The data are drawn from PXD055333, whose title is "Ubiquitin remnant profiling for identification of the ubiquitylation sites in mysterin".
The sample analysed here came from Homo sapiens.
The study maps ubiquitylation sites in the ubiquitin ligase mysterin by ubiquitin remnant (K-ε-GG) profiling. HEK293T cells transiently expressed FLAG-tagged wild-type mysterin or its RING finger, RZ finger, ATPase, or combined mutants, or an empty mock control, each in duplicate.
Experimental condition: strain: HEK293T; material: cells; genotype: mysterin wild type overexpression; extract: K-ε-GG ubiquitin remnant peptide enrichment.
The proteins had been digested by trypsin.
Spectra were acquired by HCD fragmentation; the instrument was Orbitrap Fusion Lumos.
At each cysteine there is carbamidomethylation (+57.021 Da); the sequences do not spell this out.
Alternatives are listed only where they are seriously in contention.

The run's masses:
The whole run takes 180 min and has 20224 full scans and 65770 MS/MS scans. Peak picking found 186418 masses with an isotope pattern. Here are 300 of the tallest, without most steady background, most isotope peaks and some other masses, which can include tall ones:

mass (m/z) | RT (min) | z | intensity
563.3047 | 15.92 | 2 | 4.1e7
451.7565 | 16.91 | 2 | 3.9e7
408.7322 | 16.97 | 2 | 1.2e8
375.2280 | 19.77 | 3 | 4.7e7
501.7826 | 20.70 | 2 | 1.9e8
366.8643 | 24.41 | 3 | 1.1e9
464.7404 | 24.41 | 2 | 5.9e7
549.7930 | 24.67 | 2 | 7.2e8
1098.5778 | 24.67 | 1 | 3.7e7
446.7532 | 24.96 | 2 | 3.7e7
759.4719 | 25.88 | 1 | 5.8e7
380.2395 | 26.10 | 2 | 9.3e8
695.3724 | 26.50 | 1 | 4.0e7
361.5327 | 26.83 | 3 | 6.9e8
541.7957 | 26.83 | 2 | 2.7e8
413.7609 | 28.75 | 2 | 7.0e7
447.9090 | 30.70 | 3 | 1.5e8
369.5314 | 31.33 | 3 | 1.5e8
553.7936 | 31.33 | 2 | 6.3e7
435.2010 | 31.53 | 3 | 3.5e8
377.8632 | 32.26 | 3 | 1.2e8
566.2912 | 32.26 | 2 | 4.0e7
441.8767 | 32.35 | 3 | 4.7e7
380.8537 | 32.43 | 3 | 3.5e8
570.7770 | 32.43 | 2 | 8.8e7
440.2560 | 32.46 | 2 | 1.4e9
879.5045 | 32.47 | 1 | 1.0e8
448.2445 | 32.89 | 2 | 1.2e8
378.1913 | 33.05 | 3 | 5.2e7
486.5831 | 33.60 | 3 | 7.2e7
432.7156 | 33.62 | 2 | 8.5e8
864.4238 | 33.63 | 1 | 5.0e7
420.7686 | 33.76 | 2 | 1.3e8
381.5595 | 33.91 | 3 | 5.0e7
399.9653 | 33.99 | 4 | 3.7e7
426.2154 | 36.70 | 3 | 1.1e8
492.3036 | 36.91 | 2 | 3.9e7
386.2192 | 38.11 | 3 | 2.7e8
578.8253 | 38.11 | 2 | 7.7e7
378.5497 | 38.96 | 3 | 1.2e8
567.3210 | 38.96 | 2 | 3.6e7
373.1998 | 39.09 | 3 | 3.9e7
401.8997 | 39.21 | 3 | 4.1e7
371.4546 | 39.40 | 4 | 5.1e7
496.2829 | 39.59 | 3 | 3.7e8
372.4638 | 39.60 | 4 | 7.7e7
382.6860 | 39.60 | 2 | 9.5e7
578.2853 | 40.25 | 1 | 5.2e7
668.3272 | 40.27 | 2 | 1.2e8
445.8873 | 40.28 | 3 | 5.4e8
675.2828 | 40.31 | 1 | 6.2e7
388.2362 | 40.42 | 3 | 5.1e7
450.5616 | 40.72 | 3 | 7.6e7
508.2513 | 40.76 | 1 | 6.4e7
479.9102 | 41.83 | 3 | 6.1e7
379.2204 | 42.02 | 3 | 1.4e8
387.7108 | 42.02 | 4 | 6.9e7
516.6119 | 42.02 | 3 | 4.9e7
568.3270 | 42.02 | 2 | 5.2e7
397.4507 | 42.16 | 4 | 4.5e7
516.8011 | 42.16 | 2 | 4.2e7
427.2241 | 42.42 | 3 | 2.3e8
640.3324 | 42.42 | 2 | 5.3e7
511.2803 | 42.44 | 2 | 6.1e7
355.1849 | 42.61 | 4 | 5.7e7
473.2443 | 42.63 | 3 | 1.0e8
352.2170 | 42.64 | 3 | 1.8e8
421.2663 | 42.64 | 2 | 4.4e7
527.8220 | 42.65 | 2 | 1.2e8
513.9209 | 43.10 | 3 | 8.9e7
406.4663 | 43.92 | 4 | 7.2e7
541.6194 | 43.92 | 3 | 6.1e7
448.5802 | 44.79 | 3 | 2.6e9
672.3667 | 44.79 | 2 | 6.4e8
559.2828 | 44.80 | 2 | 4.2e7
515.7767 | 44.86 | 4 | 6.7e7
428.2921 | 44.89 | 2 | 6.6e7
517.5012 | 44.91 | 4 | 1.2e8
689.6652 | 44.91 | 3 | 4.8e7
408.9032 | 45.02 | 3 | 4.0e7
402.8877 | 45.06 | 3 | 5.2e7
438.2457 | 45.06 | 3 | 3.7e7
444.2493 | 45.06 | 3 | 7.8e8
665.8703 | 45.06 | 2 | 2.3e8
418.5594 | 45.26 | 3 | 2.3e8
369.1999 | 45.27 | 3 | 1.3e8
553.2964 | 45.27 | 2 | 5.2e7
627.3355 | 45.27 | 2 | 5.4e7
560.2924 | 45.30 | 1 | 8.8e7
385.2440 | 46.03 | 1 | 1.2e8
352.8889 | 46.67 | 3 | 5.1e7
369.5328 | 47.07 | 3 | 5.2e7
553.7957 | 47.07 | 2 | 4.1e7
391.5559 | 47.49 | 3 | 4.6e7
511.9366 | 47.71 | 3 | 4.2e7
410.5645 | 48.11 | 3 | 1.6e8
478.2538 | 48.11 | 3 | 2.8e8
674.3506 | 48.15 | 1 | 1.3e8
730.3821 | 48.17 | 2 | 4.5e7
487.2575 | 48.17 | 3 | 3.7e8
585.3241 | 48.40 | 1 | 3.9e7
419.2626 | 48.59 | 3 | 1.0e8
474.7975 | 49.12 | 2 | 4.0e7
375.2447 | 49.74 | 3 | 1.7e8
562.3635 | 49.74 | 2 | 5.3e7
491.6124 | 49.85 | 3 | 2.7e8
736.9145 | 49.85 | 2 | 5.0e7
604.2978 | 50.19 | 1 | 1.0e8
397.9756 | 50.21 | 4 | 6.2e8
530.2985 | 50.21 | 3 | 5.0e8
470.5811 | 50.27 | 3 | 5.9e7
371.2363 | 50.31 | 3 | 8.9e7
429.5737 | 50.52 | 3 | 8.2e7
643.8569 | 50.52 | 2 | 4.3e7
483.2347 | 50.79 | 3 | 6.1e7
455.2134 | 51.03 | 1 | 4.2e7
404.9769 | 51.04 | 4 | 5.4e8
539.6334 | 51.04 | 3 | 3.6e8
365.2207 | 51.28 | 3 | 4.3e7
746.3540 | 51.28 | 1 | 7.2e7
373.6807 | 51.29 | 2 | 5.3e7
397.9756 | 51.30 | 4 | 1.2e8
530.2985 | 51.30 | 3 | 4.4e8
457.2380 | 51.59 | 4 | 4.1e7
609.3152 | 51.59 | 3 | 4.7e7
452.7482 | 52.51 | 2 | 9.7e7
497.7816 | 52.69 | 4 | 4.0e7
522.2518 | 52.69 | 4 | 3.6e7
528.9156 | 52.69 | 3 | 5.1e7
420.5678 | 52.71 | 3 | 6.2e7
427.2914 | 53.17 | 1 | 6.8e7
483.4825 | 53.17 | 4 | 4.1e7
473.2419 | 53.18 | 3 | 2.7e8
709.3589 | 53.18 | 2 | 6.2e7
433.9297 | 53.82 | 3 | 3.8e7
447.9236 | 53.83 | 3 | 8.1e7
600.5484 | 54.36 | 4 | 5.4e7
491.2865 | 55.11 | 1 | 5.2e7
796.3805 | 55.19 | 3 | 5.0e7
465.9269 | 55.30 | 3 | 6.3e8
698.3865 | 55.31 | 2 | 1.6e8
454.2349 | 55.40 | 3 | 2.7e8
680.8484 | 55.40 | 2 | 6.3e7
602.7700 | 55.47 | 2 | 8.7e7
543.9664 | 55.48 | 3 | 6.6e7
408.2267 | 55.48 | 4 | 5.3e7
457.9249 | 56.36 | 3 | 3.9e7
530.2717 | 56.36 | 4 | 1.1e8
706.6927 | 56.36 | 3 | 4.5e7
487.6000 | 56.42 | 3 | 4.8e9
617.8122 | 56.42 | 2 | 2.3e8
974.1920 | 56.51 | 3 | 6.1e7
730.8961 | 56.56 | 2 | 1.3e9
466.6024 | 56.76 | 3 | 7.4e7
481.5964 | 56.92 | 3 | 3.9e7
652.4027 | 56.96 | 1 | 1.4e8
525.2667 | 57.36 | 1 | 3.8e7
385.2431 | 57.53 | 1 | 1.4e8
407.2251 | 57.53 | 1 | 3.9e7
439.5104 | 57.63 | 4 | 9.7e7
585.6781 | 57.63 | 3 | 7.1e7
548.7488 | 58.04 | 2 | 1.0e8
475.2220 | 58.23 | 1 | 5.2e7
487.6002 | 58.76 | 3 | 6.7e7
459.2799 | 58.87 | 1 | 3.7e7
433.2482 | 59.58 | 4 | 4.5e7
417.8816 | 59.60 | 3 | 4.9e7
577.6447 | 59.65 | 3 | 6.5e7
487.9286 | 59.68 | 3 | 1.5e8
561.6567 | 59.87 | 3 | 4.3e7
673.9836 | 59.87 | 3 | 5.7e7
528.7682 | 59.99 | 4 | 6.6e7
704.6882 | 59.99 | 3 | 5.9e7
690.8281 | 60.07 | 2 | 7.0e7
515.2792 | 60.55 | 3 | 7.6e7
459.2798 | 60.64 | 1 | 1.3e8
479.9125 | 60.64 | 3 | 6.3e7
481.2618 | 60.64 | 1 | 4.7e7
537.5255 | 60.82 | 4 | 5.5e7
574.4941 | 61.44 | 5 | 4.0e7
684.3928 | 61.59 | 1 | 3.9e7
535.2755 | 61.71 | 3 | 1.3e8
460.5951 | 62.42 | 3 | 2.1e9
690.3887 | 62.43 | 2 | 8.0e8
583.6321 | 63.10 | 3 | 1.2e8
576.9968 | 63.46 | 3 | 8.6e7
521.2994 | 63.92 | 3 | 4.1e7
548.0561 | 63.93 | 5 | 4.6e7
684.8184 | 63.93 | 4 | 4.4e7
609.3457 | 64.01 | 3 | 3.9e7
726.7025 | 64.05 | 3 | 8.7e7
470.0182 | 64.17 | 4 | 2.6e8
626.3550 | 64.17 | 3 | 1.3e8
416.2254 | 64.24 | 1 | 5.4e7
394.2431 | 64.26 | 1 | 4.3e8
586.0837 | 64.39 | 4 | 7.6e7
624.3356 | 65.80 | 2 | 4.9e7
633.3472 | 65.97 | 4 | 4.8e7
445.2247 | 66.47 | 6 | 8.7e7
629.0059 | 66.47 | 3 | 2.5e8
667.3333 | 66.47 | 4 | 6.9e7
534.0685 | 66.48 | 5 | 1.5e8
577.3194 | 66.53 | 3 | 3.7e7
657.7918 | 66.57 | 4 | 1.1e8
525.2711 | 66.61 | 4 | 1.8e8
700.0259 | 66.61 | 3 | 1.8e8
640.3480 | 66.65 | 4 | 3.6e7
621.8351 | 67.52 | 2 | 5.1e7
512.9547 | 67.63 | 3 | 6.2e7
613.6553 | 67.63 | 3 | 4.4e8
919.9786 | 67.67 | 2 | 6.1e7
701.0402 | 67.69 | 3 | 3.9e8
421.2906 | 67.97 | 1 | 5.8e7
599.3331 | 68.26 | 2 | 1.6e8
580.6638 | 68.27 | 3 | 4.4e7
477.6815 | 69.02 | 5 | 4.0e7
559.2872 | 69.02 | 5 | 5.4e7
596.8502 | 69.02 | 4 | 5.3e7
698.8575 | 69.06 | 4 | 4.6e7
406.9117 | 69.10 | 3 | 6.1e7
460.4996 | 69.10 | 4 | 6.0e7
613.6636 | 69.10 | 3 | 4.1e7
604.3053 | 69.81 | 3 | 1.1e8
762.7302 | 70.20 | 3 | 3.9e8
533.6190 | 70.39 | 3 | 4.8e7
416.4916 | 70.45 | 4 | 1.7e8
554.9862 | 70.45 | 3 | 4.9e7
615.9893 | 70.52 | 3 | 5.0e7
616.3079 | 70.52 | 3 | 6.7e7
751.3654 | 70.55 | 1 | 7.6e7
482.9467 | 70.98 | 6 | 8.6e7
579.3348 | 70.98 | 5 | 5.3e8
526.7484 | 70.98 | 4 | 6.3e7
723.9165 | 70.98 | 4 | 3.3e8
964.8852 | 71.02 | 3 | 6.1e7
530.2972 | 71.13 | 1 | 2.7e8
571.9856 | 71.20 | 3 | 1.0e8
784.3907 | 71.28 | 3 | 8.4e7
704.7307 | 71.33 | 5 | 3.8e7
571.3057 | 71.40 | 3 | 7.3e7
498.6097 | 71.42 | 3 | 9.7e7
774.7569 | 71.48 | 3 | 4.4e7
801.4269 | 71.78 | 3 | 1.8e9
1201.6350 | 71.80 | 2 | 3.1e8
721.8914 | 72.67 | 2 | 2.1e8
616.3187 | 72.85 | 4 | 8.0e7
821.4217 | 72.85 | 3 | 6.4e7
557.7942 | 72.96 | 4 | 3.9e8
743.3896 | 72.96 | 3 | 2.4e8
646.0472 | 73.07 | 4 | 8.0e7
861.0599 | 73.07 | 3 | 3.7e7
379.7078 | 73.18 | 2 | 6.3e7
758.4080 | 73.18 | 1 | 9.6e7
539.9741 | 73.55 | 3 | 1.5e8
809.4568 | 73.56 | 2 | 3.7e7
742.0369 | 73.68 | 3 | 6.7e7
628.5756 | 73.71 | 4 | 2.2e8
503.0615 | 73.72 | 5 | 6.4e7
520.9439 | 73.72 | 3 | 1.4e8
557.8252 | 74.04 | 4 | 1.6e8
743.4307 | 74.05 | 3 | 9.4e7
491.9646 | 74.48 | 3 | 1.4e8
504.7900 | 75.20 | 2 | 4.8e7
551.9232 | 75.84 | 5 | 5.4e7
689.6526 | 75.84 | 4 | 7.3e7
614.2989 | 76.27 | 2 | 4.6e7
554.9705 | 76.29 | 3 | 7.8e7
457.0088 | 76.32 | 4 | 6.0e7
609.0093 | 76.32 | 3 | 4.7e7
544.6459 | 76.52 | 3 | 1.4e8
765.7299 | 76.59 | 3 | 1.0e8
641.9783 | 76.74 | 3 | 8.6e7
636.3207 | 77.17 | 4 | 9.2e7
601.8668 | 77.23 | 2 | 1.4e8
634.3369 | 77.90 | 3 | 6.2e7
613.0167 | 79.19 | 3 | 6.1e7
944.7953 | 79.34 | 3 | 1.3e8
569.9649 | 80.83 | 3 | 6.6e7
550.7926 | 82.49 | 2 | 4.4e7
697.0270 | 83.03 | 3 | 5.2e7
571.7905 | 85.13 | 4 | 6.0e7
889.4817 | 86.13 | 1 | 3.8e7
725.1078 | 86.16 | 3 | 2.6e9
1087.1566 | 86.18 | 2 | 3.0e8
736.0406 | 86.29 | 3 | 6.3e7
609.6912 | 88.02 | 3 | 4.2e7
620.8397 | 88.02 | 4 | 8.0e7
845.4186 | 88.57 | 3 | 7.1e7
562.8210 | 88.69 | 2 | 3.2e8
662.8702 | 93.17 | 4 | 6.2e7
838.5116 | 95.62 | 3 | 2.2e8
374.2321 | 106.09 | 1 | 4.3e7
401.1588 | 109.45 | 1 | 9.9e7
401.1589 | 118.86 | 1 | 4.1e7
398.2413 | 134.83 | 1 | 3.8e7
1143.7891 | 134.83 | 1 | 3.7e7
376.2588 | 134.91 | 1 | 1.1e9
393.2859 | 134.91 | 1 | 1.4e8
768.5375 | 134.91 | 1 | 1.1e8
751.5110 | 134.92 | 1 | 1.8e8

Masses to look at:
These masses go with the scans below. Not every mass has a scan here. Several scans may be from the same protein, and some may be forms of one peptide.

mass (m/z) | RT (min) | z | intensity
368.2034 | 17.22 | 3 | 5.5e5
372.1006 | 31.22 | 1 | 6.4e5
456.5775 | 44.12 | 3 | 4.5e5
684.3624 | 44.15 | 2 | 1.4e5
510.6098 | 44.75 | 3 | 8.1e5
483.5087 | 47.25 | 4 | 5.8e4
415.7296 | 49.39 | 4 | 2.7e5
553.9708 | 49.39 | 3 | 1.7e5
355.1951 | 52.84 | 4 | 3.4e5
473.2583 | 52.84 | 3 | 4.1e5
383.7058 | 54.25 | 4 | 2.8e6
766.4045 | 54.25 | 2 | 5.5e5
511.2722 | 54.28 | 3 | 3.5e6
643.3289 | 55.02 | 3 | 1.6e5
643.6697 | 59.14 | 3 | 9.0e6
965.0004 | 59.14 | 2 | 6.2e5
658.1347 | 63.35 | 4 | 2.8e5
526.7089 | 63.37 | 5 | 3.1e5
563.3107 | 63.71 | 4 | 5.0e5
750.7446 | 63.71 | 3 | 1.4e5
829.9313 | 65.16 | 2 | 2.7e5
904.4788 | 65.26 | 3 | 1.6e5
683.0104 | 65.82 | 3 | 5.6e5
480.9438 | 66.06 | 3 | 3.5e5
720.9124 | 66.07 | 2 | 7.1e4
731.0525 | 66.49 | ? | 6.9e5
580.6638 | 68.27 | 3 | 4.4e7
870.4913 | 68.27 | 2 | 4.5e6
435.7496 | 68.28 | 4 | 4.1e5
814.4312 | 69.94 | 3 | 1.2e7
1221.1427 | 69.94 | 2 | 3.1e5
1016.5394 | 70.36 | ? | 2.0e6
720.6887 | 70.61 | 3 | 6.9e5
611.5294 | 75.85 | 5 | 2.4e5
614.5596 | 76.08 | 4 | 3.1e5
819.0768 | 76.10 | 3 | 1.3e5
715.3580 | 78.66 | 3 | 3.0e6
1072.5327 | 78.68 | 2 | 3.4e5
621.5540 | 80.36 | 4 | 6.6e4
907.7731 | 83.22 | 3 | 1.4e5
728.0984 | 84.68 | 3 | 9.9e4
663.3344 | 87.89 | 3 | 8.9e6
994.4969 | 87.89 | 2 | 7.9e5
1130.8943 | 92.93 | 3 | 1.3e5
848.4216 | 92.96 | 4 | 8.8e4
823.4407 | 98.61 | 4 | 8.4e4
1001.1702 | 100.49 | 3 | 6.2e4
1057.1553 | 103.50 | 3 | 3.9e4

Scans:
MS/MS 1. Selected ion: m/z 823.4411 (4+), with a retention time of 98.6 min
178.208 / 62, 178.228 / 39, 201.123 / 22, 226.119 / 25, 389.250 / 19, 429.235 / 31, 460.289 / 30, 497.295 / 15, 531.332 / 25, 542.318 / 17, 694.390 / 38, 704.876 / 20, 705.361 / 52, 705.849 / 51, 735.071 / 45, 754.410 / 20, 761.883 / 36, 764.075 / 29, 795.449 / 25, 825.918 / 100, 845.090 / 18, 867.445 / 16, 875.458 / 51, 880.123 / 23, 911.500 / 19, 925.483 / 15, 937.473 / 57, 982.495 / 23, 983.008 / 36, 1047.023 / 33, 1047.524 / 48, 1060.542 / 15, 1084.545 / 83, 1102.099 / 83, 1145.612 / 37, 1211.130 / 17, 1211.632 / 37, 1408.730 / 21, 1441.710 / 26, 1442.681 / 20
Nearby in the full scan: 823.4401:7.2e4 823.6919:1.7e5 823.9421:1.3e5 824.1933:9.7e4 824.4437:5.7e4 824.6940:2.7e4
ID: LSLDLLSQMSPGDLAK(gg)VGVSEAGLQHEILR
Assignment confidence: highly likely, 90%
Annotated peaks: y20++ (1102.099), y20+++ (735.071), y22++ iso1 (1211.632), y21++ (1145.612), b4 (429.235), y21+++ (764.075), y6 (795.449), b2 (201.123), y14++ (754.410), y13++ (704.876), b5 (542.318), y22++ (1211.130)

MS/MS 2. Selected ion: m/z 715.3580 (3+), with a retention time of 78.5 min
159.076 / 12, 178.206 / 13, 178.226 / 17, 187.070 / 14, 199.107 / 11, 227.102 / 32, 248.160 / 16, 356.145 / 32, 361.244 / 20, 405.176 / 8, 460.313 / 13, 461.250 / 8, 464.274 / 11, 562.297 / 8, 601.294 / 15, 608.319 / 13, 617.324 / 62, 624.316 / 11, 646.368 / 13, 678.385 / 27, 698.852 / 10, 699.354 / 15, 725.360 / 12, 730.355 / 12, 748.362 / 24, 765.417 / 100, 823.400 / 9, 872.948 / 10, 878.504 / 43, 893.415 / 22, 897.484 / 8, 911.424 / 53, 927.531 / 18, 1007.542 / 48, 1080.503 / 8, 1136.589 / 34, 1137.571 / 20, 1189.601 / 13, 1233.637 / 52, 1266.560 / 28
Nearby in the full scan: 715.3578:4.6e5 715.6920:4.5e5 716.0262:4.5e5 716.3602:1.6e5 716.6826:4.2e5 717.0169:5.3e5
ID: GETK(gg)AFYPEEISSMVLTK
Assignment confidence: almost certain, 99%
Annotated peaks: y7 (765.417), y11++ (617.324), b7 (911.424), y11 (1233.637), y9 (1007.542), y8 (878.504), y10 (1136.589), PEE internal (356.145), PE internal (227.102), b10 (1266.560), y6 (678.385), b6 (748.362), b7-H2O (893.415), y3 (361.244), y2 (248.160), y12++ iso1 (699.354), b5 (601.294), b2 (187.070), y11-H2O++ (608.319), y4 (460.313), a2 (159.076), b6-H2O (730.355), K(gg)AFY internal (624.316), PE-CO internal (199.107), y12++ (698.852), TK(gg)AF internal (562.297), SSMV internal (405.176), K(gg)AF internal (461.250)

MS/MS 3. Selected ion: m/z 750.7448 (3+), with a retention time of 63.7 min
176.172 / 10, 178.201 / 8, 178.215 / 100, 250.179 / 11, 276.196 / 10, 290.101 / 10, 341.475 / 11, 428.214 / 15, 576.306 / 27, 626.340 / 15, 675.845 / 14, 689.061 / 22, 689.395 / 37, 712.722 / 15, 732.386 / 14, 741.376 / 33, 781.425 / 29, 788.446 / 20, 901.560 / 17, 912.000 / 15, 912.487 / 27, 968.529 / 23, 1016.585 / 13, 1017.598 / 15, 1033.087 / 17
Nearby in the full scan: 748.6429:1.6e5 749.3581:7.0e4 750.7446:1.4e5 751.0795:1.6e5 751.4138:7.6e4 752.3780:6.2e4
ID: DAKLDK(gg)AQIHDLVLVGGSTR
Assignment confidence: highly likely, 90%
Annotated peaks: y7 (689.395), b13++ (781.425), y6 (576.306), y17++ (968.529), y9 (901.560), y16++ (912.000), y10 (1016.585)

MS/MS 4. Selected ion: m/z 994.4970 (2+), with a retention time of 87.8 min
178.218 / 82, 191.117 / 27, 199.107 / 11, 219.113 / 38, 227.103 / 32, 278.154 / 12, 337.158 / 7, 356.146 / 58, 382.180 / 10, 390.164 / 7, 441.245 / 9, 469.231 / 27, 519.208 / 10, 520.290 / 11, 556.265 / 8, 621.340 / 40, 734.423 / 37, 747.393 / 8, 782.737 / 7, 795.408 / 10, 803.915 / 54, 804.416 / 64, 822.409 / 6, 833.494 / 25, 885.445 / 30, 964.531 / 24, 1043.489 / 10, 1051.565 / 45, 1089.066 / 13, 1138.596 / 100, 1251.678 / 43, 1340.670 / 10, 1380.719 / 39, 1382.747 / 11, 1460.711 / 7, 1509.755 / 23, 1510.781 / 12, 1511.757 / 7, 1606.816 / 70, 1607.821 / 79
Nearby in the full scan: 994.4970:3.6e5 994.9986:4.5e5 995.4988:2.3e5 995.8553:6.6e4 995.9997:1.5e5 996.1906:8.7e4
ID: AFYPEEISSMVLTK(gg)MK
Assignment confidence: almost certain, 98%
Annotated peaks: y9 (1138.596), y13 iso1 (1607.821), y13 (1606.816), y13++ iso1 (804.416), PEE internal (356.146), y13++ (803.915), y8 (1051.565), y10 (1251.678), y4 (621.340), y11 (1380.719), b2 (219.113), y5 (734.423), PE internal (227.103), y14++ (885.445), a2 (191.117), PEEI internal (469.231), y6 (833.494), y7 (964.531), y12 (1509.755), y2 (278.154), PE-CO internal (199.107), y3 (520.290), YPEE internal (519.208), b3 (382.180), y13-NH3++ (795.408), PEEIS internal (556.265), YPE internal (390.164)

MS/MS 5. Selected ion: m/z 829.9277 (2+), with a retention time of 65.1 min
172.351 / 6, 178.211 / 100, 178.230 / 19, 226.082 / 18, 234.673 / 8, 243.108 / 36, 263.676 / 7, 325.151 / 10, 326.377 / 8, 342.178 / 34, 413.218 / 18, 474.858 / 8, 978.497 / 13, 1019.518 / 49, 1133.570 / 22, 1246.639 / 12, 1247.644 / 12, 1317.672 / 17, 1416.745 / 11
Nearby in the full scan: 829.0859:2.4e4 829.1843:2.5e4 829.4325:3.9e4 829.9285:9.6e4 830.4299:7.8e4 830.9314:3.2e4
ID: NQVALNPQNTVFDAK
Assignment confidence: highly likely, 90%
Annotated peaks: y9 (1019.518), b2 (243.108), b3 (342.178), y10 (1133.570), b4 (413.218), b2-NH3 (226.082), y12 (1317.672), y11 iso1 (1247.644), y11 (1246.639), y13 (1416.745), b3-NH3 (325.151)

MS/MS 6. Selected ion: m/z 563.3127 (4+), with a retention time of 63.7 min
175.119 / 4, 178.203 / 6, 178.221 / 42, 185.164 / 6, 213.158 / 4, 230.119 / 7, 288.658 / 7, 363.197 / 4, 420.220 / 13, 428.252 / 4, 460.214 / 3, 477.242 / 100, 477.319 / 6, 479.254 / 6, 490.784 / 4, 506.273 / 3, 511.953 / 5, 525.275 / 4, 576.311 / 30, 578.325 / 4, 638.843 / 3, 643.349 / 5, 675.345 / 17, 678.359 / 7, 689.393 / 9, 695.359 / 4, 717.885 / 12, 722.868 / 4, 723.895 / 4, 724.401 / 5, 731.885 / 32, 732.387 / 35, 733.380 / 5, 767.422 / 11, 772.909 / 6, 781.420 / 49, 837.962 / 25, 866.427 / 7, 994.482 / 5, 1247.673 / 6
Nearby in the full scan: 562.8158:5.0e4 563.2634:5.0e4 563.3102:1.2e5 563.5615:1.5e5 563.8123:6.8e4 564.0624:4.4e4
Same neutral mass as scan 3, at another charge and at about the same time. Recurring here: scan 3's b13++, y6 and y7.
ID: DAKLDK(gg)AQIHDLVLVGGSTR
Assignment confidence: more likely than not, 70%
Other candidates: DAK(gg)LDKAQIHDLVLVGGSTR [less likely, 20%]
Too few site-determining ions to place the modification firmly.
Annotated peaks for the first candidate: y5 (477.242), b13++ (781.420), b12++ iso1 (732.387), b12++ (731.885), y6 (576.311), b14++ (837.962), b11++ (675.345), y4 (420.220), y7 (689.393), y6++ (288.658), y5-H2O++ (230.119), b13-NH3++ (772.909), LV-CO internal (185.164), y14-H2O++ (724.401), LV internal (213.158), b4 (428.252), y1 (175.119), y3 (363.197), y5-NH3 (460.214)

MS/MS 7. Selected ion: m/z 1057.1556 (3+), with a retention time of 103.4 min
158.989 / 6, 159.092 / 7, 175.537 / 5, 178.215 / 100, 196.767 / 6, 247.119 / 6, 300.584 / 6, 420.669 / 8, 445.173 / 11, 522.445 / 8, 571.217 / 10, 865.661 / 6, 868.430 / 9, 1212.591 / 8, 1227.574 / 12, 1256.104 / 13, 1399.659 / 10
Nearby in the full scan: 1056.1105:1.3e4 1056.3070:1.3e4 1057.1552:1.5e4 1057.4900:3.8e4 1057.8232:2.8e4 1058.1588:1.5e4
ID: (ac)-SWESGAGPGLGSQGMDLVWSAWYGK(gg)CVK
Assignment confidence: about even, 55%
Other candidates: (ac)-SWESGAGPGLGSQGMDLVWSAWYGKCVK(gg) [less likely, 5%]; something unlisted [about even, 40%]
Too few site-determining ions to place the modification firmly.
Annotated peaks for the first candidate: b3 (445.173), b5-H2O (571.217), y6 (868.430), y9 (1212.591), Imm-W (159.092)

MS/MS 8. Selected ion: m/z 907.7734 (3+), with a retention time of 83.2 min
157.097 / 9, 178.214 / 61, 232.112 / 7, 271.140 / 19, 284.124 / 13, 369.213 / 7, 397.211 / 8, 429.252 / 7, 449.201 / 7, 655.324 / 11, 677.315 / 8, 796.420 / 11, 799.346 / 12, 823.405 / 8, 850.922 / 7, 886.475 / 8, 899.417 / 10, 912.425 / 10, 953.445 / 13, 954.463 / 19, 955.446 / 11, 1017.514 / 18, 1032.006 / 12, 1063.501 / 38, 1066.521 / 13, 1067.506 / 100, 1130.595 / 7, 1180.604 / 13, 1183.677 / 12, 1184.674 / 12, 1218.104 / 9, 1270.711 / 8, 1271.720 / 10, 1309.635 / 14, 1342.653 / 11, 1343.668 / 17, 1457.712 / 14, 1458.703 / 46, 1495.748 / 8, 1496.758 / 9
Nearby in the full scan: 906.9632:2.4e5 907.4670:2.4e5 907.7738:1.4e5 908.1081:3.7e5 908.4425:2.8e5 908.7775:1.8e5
ID: SPYTLDSLYWSVK(gg)PASSSFGSEAK
Assignment confidence: highly likely, 85%
Other candidates: something unlisted [less likely, 15%]
Annotated peaks: y11 (1067.506), y12 (1309.635), y12++ (655.324), y9 (899.417), y14 iso1 (1496.758), a2 (157.097), y14 (1495.748), b6 (677.315), b4 (449.201)

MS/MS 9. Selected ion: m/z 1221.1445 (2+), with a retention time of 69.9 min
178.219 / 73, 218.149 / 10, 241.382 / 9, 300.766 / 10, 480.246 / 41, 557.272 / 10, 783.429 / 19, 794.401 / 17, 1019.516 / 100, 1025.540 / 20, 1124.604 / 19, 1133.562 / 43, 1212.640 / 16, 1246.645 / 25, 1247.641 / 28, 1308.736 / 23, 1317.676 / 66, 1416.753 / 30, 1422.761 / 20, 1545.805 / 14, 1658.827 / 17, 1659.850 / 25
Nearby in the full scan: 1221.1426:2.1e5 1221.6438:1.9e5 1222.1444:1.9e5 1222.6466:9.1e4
Against scan 5, the neutral mass is about 782.43 Da heavier. The peaks in common include that scan's y9, y10, y11, y12 and y13. Shifted by that mass: that scan's b2 to 1025.540 (b9 here), b3 to 1124.604 (b10 here).
ID: LIGDAAK(gg)NQVALNPQNTVFDAK
Assignment confidence: highly likely, 90%
Annotated peaks: y9 (1019.516), y12 (1317.676), y10 (1133.562), y4 (480.246), y13 (1416.753), y11 iso1 (1247.641), y11 (1246.645), b12 (1308.736), b13 (1422.761), b9 (1025.540), b10 (1124.604), b7 (783.429), y15 (1658.827), y7 (794.401), p-NH3++ (1212.640), y2 (218.149)

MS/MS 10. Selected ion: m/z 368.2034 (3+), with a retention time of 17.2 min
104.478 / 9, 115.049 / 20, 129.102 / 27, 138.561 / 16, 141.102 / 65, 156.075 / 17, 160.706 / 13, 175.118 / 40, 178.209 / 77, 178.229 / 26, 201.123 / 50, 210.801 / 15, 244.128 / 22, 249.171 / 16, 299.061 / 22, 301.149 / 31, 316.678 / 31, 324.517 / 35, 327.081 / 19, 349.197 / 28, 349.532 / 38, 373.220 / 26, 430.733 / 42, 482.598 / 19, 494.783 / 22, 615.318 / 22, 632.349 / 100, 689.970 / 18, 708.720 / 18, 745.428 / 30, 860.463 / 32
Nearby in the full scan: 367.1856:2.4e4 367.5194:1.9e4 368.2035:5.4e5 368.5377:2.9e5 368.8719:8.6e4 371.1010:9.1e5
ID: K(gg)DISQNKR
Assignment confidence: more likely than not, 70%
Other candidates: something unlisted [less likely, 30%]
Annotated peaks: y5 (632.349), y7++ (430.733), y1 (175.118), y7 (860.463), y5++ (316.678), y6 (745.428), y6++ (373.220), y5-NH3 (615.318)

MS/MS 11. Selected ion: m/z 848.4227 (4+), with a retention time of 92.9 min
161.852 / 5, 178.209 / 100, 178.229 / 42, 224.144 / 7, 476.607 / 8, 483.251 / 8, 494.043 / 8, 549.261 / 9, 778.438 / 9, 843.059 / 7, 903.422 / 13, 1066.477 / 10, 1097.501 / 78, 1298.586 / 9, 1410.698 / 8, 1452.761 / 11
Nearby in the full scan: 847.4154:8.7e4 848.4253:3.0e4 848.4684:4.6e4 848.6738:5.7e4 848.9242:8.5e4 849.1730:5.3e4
ID: M(ox)K(gg)EIAEAYLGYPVTNAVITVPAYFNDSQR
Assignment confidence: about even, 60%
Other candidates: something unlisted [about even, 40%]
Annotated peaks: y9 (1097.501), b7 (903.422), b8 (1066.477), y9++ (549.261), y12 (1410.698)

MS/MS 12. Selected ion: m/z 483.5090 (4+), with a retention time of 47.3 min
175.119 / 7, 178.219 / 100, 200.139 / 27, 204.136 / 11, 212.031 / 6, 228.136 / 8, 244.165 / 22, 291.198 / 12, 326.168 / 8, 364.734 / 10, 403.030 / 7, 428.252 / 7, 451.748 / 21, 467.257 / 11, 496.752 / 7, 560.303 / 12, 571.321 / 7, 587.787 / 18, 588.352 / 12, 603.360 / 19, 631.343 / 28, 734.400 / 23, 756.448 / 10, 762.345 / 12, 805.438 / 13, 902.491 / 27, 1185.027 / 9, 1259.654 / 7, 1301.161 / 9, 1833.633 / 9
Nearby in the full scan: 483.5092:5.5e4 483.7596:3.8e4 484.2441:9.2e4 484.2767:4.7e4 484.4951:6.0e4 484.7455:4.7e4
ID: NISGK(gg)QSSLPAMSK(gg)VR
Assignment confidence: less likely, 35%
Other candidates: something unlisted [more likely than not, 65%]
Annotated peaks: y7 (902.491), a2 (200.139), y5 (734.400), y7++ (451.748), y4 (603.360), y6 (805.438), b2 (228.136), y1 (175.119)

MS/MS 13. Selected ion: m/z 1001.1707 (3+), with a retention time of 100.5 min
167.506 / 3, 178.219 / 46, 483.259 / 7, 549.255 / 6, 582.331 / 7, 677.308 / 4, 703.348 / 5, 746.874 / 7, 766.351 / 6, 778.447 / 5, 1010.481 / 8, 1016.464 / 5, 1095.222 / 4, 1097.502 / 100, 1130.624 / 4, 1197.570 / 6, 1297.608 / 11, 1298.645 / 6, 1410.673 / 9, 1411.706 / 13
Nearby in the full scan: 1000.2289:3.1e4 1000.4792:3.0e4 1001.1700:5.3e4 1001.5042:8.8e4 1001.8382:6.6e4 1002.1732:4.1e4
ID: EIAEAYLGYPVTNAVITVPAYFNDSQR
Assignment confidence: about even, 60%
Other candidates: something unlisted [about even, 40%]
Annotated peaks: y9 (1097.502), y11 (1297.608), y12 (1410.673), b9 (1010.481), y13-NH3++ (746.874), PVTNA internal (483.259), y9++ (549.255), y6 (766.351), b6 (677.308)

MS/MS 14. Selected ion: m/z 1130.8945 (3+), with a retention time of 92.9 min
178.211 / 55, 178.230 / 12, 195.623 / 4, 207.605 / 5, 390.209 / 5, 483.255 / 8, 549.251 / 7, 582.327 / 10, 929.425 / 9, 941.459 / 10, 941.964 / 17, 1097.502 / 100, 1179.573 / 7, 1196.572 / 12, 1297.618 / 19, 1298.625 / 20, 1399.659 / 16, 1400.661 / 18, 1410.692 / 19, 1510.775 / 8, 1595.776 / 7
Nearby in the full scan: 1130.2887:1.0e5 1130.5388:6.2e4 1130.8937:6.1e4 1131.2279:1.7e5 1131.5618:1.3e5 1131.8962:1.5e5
ID: M(ox)K(gg)EIAEAYLGYPVTNAVITVPAYFNDSQR
Assignment confidence: highly likely, 90%
Annotated peaks: y9 (1097.502), y11 iso1 (1298.625), y12 (1410.692), y11 (1297.618), b11 iso1 (1400.661), b16++ iso1 (941.964), b11 (1399.659), y10 (1196.572), PVTNAV internal (582.327), b16++ (941.459), PVTNA internal (483.255), y9++ (549.251), b9 (1179.573), b13 (1595.776), y3 (390.209)

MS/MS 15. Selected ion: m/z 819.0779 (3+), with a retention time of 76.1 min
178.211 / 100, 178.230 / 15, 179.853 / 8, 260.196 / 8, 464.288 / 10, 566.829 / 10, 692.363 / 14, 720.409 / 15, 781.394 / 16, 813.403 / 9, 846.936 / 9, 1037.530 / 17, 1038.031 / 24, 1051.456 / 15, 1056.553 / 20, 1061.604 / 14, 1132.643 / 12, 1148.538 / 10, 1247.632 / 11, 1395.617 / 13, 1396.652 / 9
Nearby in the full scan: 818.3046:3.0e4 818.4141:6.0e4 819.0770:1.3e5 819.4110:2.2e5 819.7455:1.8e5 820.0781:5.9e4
ID: ASDAFHFFQSGQAK(gg)VQQGFLK
Assignment confidence: highly likely, 90%
Annotated peaks: y6 (720.409), b9 (1051.456), y8 (1061.604), y9 (1132.643), y9++ (566.829), y4 (464.288), p-NH3+++ (813.403), y2 (260.196)

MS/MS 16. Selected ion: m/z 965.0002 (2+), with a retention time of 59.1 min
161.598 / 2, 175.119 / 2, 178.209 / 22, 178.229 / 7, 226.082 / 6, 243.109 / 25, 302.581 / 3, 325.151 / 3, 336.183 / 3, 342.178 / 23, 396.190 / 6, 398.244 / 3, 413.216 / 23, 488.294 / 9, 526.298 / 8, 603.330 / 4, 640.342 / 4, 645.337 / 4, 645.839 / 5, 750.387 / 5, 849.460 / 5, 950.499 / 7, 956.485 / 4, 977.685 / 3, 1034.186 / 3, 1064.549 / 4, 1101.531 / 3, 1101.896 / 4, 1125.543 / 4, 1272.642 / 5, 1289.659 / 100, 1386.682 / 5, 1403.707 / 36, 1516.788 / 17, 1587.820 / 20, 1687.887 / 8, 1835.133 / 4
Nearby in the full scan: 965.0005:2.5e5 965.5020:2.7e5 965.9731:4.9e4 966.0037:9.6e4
Against scan 5, this peptide measures about 270.14 Da heavier. Recurring here: that scan's b2, b3 and b4. Shifted by that mass: that scan's y9 to 1289.659 (y10 here), y10 to 1403.707 (y11 here), y11 to 1516.788 (y12 here), y12 to 1587.820 (y13 here).
ID: NQVALNPQNTVFDAK(gg)R
Assignment confidence: almost certain, 99%
Annotated peaks: y10 (1289.659), y11 (1403.707), b2 (243.109), b3 (342.178), b4 (413.216), y13 (1587.820), y12 (1516.788), y3 (488.294), b5 (526.298), y7 (950.499), b4-NH3 (396.190), b2-NH3 (226.082), y11-NH3 (1386.682), y10-NH3 (1272.642), y10++ iso1 (645.839), y6 (849.460), y5 (750.387), y10++ (645.337), p-NH3++ (956.485), y8 (1064.549), y4 (603.330), b6 (640.342), b3-NH3 (325.151), y1 (175.119)

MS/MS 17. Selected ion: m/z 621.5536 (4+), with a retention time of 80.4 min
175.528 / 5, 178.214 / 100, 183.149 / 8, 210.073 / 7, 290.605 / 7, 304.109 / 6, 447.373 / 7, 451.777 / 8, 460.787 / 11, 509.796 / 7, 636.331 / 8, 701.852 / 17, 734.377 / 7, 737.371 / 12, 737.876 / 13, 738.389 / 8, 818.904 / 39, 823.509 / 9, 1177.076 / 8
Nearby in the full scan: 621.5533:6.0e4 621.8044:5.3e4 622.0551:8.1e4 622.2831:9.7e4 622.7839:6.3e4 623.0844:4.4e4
ID: YEAPWTVYAMNWSVRPDK(gg)R
Assignment confidence: about even, 60%
Other candidates: something unlisted [about even, 40%]
Annotated peaks: y12++ (818.904), y10++ (701.852), y11++ iso1 (737.876), y11++ (737.371), y9++ (636.331)

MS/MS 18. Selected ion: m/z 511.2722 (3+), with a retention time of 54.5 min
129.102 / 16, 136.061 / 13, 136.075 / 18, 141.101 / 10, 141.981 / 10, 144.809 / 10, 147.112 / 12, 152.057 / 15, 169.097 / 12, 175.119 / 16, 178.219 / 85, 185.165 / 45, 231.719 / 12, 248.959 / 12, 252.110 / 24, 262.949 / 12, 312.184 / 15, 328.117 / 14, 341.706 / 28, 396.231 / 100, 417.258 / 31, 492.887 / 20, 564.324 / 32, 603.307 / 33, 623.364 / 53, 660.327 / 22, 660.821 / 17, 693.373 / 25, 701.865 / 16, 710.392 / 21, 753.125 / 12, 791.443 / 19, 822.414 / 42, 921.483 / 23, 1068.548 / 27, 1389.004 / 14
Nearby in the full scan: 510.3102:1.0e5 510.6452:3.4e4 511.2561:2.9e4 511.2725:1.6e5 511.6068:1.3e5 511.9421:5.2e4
ID: LVNHFVEEFK(gg)R
Assignment confidence: almost certain, 99%
Annotated peaks: a2 (185.165), y5 (822.414), y8++ (603.307), y3 (564.324), y2 (417.258), y7 (1068.548), y4 (693.373), y6 (921.483), y9++ (660.327), b6 (710.392), y1 (175.119)

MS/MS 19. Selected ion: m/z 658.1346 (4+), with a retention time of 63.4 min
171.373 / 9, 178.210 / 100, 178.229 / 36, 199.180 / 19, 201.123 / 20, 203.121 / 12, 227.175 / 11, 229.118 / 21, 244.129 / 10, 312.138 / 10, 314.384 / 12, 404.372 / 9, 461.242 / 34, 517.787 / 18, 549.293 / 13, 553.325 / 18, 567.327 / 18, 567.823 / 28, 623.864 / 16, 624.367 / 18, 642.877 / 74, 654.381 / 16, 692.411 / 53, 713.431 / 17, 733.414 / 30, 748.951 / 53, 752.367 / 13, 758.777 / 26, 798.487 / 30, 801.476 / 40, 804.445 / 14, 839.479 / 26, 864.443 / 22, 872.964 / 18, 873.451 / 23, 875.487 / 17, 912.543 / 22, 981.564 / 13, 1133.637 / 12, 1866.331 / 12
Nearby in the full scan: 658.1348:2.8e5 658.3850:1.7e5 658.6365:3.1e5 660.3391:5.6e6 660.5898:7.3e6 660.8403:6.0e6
ID: LDKAQIHDLVLVGGSTRIPKVQK(gg)
Assignment confidence: highly likely, 85%
Other candidates: something unlisted [less likely, 15%]
Annotated peaks: y11++ (642.877), y12++ (692.411), y13++ (748.951), b8++ (461.242), y14++ (798.487), y22+++ (839.479), y16++ (912.543), b2 (229.118), a2 (201.123), b9++ (517.787), b10++ (567.327), b11++ iso1 (624.367), y5 (713.431), y17+++ (654.381), b11++ (623.864), b10 (1133.637), y1-NH3 (244.129)

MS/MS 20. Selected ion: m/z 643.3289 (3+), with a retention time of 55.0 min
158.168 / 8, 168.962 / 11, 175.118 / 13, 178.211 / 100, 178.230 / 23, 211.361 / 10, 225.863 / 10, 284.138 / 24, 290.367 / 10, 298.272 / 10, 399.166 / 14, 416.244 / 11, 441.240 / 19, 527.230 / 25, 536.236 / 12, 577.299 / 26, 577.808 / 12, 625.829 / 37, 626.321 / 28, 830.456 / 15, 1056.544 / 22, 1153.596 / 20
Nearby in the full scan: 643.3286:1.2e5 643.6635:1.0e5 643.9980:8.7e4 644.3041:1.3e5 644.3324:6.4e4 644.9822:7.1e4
ID: LLQCYPPPEDAAVK(gg)GR
Assignment confidence: highly likely, 90%
Annotated peaks: y11++ (625.829), y10++ (577.299), y9 (1056.544), y10 (1153.596), y7 (830.456), y1 (175.118), PPPED internal (536.236)

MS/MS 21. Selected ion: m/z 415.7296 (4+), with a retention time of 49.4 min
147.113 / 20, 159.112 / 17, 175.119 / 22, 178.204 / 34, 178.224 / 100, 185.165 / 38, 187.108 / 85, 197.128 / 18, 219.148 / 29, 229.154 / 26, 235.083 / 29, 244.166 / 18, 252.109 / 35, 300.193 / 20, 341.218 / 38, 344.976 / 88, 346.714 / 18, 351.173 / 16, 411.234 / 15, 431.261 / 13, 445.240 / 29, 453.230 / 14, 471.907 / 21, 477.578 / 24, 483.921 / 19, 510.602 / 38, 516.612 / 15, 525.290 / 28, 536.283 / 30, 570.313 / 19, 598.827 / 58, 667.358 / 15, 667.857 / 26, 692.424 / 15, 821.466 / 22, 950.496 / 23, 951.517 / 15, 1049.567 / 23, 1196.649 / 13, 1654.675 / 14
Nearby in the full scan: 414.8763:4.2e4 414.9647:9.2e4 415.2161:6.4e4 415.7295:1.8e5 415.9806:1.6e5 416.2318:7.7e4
Compared with scan 18, this peptide measures about 128.09 Da heavier. Shifted by that mass: scan 18's y3 to 692.424 (y4 here), y4 to 821.466 (y5 here), y5 to 950.496 (y6 here), y6 to 1049.567 (y7 here), y7 to 1196.649 (y8 here).
ID: LVNHFVEEFK(gg)RK
Assignment confidence: almost certain, 98%
Annotated peaks: y8++ (598.827), a2 (185.165), y9+++ (445.240), y7++ (525.290), y7 (1049.567), y6 (950.496), y5 (821.466), y1 (147.113), y4++ (346.714), y4 (692.424), y5++ (411.234), y9++ (667.358), b10+++ (453.230), y8 (1196.649)

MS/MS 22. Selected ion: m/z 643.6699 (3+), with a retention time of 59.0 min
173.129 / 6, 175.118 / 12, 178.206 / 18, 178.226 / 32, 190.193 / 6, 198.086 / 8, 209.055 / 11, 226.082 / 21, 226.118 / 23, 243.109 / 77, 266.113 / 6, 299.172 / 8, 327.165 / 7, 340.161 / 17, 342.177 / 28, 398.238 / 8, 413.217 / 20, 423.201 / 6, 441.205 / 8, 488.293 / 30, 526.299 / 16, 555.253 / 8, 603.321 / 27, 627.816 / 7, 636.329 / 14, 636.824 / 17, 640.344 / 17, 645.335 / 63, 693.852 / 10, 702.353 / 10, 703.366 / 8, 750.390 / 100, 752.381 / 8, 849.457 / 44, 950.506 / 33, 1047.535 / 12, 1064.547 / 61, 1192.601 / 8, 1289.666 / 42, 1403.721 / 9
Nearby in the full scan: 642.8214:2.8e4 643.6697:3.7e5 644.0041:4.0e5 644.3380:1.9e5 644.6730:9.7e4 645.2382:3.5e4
Same neutral mass as scan 16, at another charge and at about the same time. Shared peaks include that scan's y3, y4, y5, y6, y7, y8, y10 and y10++.
ID: NQVALNPQNTVFDAK(gg)R
Assignment confidence: almost certain, 99%
Annotated peaks: y5 (750.390), b2 (243.109), y10++ (645.335), y8 (1064.547), y6 (849.457), y10 (1289.666), y7 (950.506), y3 (488.293), b3 (342.177), y4 (603.321), PQ internal (226.118), b2-NH3 (226.082), b4 (413.217), y10-NH3++ (636.824), b6 (640.344), NPQ internal (340.161), b5 (526.299), y10-H2O++ (636.329), y1 (175.118), y11++ (702.353), QVA internal (299.172), y9 (1192.601), VALN internal (398.238)

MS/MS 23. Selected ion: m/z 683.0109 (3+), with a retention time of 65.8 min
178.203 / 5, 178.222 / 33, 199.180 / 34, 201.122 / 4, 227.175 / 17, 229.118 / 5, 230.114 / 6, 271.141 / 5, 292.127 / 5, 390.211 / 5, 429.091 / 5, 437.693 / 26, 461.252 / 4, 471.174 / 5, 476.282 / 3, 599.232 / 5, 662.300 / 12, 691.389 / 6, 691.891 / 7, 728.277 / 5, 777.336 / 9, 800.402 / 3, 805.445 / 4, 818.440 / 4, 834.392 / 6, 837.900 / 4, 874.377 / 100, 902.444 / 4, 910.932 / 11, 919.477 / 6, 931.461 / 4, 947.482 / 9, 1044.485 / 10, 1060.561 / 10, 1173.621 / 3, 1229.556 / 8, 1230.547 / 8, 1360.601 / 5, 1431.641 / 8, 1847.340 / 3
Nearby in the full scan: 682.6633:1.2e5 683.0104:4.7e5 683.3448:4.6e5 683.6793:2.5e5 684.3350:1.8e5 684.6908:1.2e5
ID: IIFK(gg)AMGQGLPDEEQEK
Assignment confidence: almost certain, 99%
Annotated peaks: y7 (874.377), a2 (199.180), y7++ (437.693), b2 (227.175), y5 (662.300), y15++ (910.932), b9 (1060.561), y9 (1044.485), y6 (777.336), y13 (1431.641), y11 (1229.556), PDEEQ internal (599.232), PDEE internal (471.174), FK(gg) internal (390.211), PDEEQE internal (728.277), y12 (1360.601), FK(gg)A internal (461.252)

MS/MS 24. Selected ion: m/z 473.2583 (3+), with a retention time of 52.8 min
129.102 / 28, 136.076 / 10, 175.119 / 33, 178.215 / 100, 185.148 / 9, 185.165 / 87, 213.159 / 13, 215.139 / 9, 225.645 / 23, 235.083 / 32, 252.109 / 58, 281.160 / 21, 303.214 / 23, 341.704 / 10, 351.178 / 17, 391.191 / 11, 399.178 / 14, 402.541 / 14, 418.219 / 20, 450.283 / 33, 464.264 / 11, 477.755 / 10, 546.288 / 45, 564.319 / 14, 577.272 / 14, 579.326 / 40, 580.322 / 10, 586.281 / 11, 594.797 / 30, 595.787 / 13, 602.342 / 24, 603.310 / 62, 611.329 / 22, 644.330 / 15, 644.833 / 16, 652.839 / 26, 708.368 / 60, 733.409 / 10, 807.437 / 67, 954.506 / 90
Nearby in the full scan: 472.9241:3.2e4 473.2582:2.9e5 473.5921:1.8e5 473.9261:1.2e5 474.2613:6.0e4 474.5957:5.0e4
Compared with scan 18, the neutral mass is about 114.04 Da lighter. Recurring here: scan 18's y1. Shifted by that mass: that scan's y2 to 303.214, y3 to 450.283, y4 to 579.326, y5 to 708.368, y6 to 807.437.
ID: LVNHFVEEFKR
Assignment confidence: almost certain, 99%
Annotated peaks: y7 (954.506), a2 (185.165), y6 (807.437), y9++ (603.310), y5 (708.368), NH internal (252.109), y8++ (546.288), y4 (579.326), y1 (175.119), y3 (450.283), y9-NH3++ (594.797), y10++ (652.839), y2 (303.214), y3++ (225.645), b5 (611.329), y4-H2O++ (281.160), VNH internal (351.178), y10-NH3++ iso1 (644.833), y10-NH3++ (644.330), y9+++ (402.541), NHF internal (399.178), b2 (213.159), b4 (464.264), y7++ (477.755)

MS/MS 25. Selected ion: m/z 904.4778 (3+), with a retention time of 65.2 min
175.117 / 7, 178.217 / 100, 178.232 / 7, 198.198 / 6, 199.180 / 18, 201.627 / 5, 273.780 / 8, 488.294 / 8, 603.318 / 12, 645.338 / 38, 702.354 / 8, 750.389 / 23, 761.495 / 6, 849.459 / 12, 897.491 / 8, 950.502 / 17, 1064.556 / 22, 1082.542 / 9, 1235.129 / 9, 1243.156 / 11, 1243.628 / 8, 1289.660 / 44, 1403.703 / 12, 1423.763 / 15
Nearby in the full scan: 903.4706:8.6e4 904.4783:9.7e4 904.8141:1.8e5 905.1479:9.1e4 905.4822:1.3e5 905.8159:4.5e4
ID: LIGDAAK(gg)NQVALNPQNTVFDAK(gg)R
Assignment confidence: about even, 40%
Other candidates: something unlisted [about even, 60%]
Annotated peaks: y10 (1289.660), y10++ (645.338), y5 (750.389), y8 (1064.556), a2 (199.180), y7 (950.502), y11 (1403.703), y6 (849.459), y4 (603.318), y11++ (702.354), b8 (897.491), y3 (488.294), y1 (175.117)

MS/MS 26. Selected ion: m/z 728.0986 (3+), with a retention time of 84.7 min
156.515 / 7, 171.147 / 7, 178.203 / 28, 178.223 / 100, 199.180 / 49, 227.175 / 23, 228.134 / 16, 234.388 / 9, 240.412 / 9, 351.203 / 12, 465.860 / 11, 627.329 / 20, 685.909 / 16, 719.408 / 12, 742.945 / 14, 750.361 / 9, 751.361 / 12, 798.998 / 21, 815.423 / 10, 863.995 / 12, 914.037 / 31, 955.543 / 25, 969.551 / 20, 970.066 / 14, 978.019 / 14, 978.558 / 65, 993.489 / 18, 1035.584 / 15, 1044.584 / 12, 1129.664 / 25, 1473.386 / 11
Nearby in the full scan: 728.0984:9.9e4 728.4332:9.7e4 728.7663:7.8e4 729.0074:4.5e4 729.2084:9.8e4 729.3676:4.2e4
ID: LIETELLQLTQLELK(gg)RK
Assignment confidence: more likely than not, 70%
Other candidates: LIETELLQLTQLELKRK(gg) [less likely, 15%]
Too few site-determining ions to place the modification firmly.
Annotated peaks for the first candidate: y15++ (978.558), a2 (199.180), y14++ (914.037), y8 (1129.664), b2 (227.175), y12++ (798.998), y15-H2O++ (969.551), y10++ (685.909)

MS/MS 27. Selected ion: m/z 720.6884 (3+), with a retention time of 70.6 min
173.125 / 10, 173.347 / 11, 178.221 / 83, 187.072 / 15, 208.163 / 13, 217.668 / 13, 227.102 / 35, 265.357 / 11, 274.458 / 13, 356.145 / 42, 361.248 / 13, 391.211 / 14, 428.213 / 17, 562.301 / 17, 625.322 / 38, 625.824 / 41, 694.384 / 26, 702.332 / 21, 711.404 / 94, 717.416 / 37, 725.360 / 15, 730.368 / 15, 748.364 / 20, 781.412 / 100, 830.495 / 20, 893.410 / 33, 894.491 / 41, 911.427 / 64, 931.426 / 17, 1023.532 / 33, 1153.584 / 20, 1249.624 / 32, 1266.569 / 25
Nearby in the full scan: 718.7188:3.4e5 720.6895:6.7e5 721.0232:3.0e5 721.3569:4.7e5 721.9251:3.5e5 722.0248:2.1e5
Relative to scan 2, this peptide measures about 15.99 Da heavier. Recurring here: that scan's b2, b6, b7, b10 and y3. Moved by the same mass: scan 2's y6 to 694.384, y7 to 781.412, y8 to 894.491, y9 to 1023.532, y11 to 1249.624.
ID: GETK(gg)AFYPEEISSM(ox)VLTK
Assignment confidence: highly likely, 90%
Annotated peaks: y7 (781.412), b7 (911.427), PEE internal (356.145), y8 (894.491), y11++ iso1 (625.824), y11++ (625.322), y7-CH4SO (717.416), PE internal (227.102), y9 (1023.532), b7-H2O (893.410), y11 (1249.624), y6 (694.384), b10 (1266.569), b6 (748.364), y8-CH4SO (830.495), TK(gg)AF internal (562.301), b2 (187.072), y7++ (391.211), y3 (361.248)

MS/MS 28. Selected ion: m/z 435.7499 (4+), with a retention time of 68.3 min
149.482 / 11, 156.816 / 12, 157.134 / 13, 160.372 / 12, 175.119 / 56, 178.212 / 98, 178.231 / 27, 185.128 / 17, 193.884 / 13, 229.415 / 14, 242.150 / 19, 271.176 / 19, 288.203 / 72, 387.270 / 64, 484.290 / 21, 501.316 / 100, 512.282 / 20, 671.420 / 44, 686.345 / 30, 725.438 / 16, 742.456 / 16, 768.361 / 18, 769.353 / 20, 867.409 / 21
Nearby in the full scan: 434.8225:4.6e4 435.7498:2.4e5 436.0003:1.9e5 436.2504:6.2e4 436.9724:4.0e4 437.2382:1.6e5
ID: QATK(gg)DAGVIAGLNVLR
Assignment confidence: highly likely, 90%
Annotated peaks: y4 (501.316), y2 (288.203), y3 (387.270), y1 (175.119), y6 (671.420), y4-NH3 (484.290), b7-NH3 (769.353), y2-NH3 (271.176), IAG internal (242.150), b7-H2O (768.361), IA internal (185.128), y7 (742.456), IA-CO internal (157.134)

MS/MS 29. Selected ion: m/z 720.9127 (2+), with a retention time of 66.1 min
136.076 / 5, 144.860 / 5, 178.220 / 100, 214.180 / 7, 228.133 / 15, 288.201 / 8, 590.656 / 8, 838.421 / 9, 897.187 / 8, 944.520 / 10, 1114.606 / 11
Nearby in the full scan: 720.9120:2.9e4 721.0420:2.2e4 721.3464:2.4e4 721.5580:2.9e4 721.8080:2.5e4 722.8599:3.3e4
ID: INVGIGEIK(gg)DIR
Assignment confidence: highly likely, 90%
Annotated peaks: b2 (228.133), y9 (1114.606), y7 (944.520), y2 (288.201)

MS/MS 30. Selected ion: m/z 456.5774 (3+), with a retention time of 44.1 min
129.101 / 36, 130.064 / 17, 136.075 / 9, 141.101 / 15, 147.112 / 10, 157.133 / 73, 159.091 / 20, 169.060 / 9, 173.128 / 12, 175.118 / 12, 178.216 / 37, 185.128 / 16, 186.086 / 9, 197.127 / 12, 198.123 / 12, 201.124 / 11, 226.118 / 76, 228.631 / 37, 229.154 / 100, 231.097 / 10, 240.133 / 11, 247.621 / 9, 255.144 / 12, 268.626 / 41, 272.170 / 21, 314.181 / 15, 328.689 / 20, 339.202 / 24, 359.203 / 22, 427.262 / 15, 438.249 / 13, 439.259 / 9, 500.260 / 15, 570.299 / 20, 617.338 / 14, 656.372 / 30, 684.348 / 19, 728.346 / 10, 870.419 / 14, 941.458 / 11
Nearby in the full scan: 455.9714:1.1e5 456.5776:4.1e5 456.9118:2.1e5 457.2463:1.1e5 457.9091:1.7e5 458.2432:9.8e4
ID: AIK(gg)AWNNPSPR
Assignment confidence: almost certain, 99%
Annotated peaks: a2 (157.133), y4++ (228.631), y3 (359.203), y2 (272.170), Imm-W (159.091), y5 (570.299), y6 (684.348), b2 (185.128), b3 (427.262), K(gg)AW internal (500.260), y7 (870.419), y4-H2O (438.249), y1 (175.118), y2-NH3 (255.144), y8 (941.458)

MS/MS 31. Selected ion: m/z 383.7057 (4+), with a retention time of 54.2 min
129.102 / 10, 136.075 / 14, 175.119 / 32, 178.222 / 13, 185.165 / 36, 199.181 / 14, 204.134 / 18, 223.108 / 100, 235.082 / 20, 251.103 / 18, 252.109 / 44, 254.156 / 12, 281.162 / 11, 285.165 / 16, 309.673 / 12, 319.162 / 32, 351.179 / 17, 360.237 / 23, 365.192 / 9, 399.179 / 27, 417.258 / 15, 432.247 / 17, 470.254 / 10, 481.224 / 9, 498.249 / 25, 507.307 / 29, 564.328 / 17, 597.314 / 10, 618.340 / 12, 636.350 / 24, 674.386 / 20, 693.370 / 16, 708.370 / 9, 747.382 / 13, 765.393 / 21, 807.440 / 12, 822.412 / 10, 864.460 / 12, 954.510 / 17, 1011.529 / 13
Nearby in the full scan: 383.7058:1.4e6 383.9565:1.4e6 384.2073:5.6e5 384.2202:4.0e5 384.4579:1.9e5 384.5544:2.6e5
Same neutral mass as scan 18, in a different charge state and at about the same time. The peaks in common include scan 18's y1, y2, y3, y4 and y5.
ID: LVNHFVEEFK(gg)R
Assignment confidence: almost certain, 99%
Annotated peaks: a2 (185.165), y1 (175.119), y3 (564.328), y4 (693.370), y2 (417.258), y5 (822.412)

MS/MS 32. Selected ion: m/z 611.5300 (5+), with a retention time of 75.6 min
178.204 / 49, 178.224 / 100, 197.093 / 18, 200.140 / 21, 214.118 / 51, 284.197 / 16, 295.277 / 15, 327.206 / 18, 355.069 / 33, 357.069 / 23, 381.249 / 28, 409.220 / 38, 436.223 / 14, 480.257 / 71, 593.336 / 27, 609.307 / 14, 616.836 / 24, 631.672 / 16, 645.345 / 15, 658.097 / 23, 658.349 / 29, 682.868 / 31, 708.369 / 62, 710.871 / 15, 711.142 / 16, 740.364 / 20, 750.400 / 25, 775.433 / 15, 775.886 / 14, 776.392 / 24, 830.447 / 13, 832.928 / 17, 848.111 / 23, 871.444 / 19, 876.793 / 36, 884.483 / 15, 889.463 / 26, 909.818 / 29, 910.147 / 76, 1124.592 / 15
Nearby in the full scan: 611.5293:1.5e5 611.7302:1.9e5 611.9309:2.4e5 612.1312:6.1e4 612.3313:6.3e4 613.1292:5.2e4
ID: VNLVSGHVK(gg)TQLIAHDKEVYDIAFSR
Assignment confidence: highly likely, 90%
Annotated peaks: y23+++ iso1 (910.147), y4 (480.257), y6 (708.369), b2 (214.118), y3 (409.220), y22+++ (876.793), y23+++ (909.818), y5 (593.336), y13++ iso1 (776.392), y12++ (740.364), y7 (871.444), b2-NH3 (197.093), b3 (327.206), y18++ (1124.592), y13++ (775.886), y7++ (436.223)

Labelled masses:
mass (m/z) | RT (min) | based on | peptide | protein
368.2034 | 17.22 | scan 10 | K(gg)DISQNKR (uncertain) | HSPA1A (or a close relative), if the peptide is right
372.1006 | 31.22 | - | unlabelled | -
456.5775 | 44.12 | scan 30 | AIK(gg)AWNNPSPR | LAS1L
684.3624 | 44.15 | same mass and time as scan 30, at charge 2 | AIK(gg)AWNNPSPR | LAS1L
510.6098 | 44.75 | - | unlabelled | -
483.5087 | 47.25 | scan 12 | NISGK(gg)QSSLPAMSK(gg)VR (only a guess) | WLS, if the peptide is right
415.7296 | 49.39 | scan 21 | LVNHFVEEFK(gg)RK | HSPA1A
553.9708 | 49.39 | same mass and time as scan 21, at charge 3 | LVNHFVEEFK(gg)RK | HSPA1A
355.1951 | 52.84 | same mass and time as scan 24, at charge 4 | LVNHFVEEFKR | HSPA1A
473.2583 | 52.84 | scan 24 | LVNHFVEEFKR | HSPA1A
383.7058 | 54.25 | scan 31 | LVNHFVEEFK(gg)R | HSPA1A
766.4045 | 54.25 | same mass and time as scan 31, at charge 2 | LVNHFVEEFK(gg)R | HSPA1A
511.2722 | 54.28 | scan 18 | LVNHFVEEFK(gg)R | HSPA1A
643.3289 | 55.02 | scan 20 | LLQCYPPPEDAAVK(gg)GR | AP2A1
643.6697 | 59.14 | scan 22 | NQVALNPQNTVFDAK(gg)R | HSPA1A
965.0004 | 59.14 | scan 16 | NQVALNPQNTVFDAK(gg)R | HSPA1A
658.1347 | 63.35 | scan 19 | LDKAQIHDLVLVGGSTRIPKVQK(gg) | HSPA1A
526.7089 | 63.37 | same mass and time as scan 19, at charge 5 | LDKAQIHDLVLVGGSTRIPKVQK(gg) | HSPA1A
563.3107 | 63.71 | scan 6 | DAKLDK(gg)AQIHDLVLVGGSTR (site uncertain) | HSPA1A
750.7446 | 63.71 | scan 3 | DAKLDK(gg)AQIHDLVLVGGSTR | HSPA1A
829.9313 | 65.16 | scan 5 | NQVALNPQNTVFDAK | HSPA1A
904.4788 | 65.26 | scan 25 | LIGDAAK(gg)NQVALNPQNTVFDAK(gg)R (only a guess) | HSPA1A, if the peptide is right
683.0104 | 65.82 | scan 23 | IIFK(gg)AMGQGLPDEEQEK | LAS1L
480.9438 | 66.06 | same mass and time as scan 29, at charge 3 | INVGIGEIK(gg)DIR | WLS
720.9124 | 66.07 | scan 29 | INVGIGEIK(gg)DIR | WLS
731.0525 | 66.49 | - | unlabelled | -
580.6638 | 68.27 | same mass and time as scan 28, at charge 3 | QATK(gg)DAGVIAGLNVLR | HSPA1A (or a close relative)
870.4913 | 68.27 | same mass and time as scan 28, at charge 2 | QATK(gg)DAGVIAGLNVLR | HSPA1A (or a close relative)
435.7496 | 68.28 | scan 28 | QATK(gg)DAGVIAGLNVLR | HSPA1A (or a close relative)
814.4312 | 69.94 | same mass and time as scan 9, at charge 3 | LIGDAAK(gg)NQVALNPQNTVFDAK | HSPA1A
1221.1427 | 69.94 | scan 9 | LIGDAAK(gg)NQVALNPQNTVFDAK | HSPA1A
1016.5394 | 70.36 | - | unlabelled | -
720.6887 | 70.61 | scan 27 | GETK(gg)AFYPEEISSM(ox)VLTK | HSPA1A
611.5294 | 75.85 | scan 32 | VNLVSGHVK(gg)TQLIAHDKEVYDIAFSR | DCAF7
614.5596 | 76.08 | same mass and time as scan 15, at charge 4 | ASDAFHFFQSGQAK(gg)VQQGFLK | CLUH
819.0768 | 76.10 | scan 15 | ASDAFHFFQSGQAK(gg)VQQGFLK | CLUH
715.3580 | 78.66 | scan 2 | GETK(gg)AFYPEEISSMVLTK | HSPA1A
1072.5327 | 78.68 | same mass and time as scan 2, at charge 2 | GETK(gg)AFYPEEISSMVLTK | HSPA1A
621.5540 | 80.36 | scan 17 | YEAPWTVYAMNWSVRPDK(gg)R (uncertain) | DCAF7, if the peptide is right
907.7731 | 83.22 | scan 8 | SPYTLDSLYWSVK(gg)PASSSFGSEAK | LAS1L
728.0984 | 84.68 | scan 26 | LIETELLQLTQLELK(gg)RK (site uncertain) | LRSAM1
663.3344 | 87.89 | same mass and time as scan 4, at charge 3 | AFYPEEISSMVLTK(gg)MK | HSPA1A
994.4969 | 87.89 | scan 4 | AFYPEEISSMVLTK(gg)MK | HSPA1A
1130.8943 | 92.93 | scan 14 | M(ox)K(gg)EIAEAYLGYPVTNAVITVPAYFNDSQR | HSPA1A
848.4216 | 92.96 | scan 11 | M(ox)K(gg)EIAEAYLGYPVTNAVITVPAYFNDSQR (uncertain) | HSPA1A, if the peptide is right
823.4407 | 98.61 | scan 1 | LSLDLLSQMSPGDLAK(gg)VGVSEAGLQHEILR | LRSAM1
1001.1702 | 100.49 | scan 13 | EIAEAYLGYPVTNAVITVPAYFNDSQR (uncertain) | HSPA1A, if the peptide is right
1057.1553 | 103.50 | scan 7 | (ac)-SWESGAGPGLGSQGMDLVWSAWYGK(gg)CVK (uncertain) | LAS1L, if the peptide is right

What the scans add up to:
- Scans 1 and 26: 2 peptides of E3 ubiquitin-protein ligase LRSAM1 (LRSAM1, Q6UWE0). These scans cover residues 477-493 and 595-624 of its 723 residues.
- Scans 2, 3, 4, 5, 6, 9, 14, 16, 18, 19, 21, 22, 24, 27, 28 and 31: 11 peptides of Heat shock 70 kDa protein 1A (HSPA1A, P0DMV8). These scans cover residues 50-72, 109-171, 237-248 and 323-348 of its 641 residues. 1 of the peptides could also come from a close relative. Scans 10, 11, 13 and 25 may belong here too.
- Scans 8, 23 and 30: 3 peptides of Ribosomal biogenesis protein LAS1L (LAS1L, Q9Y4W2). These scans cover residues 293-303, 483-499 and 528-551 of its 734 residues. Scan 7 may belong here too.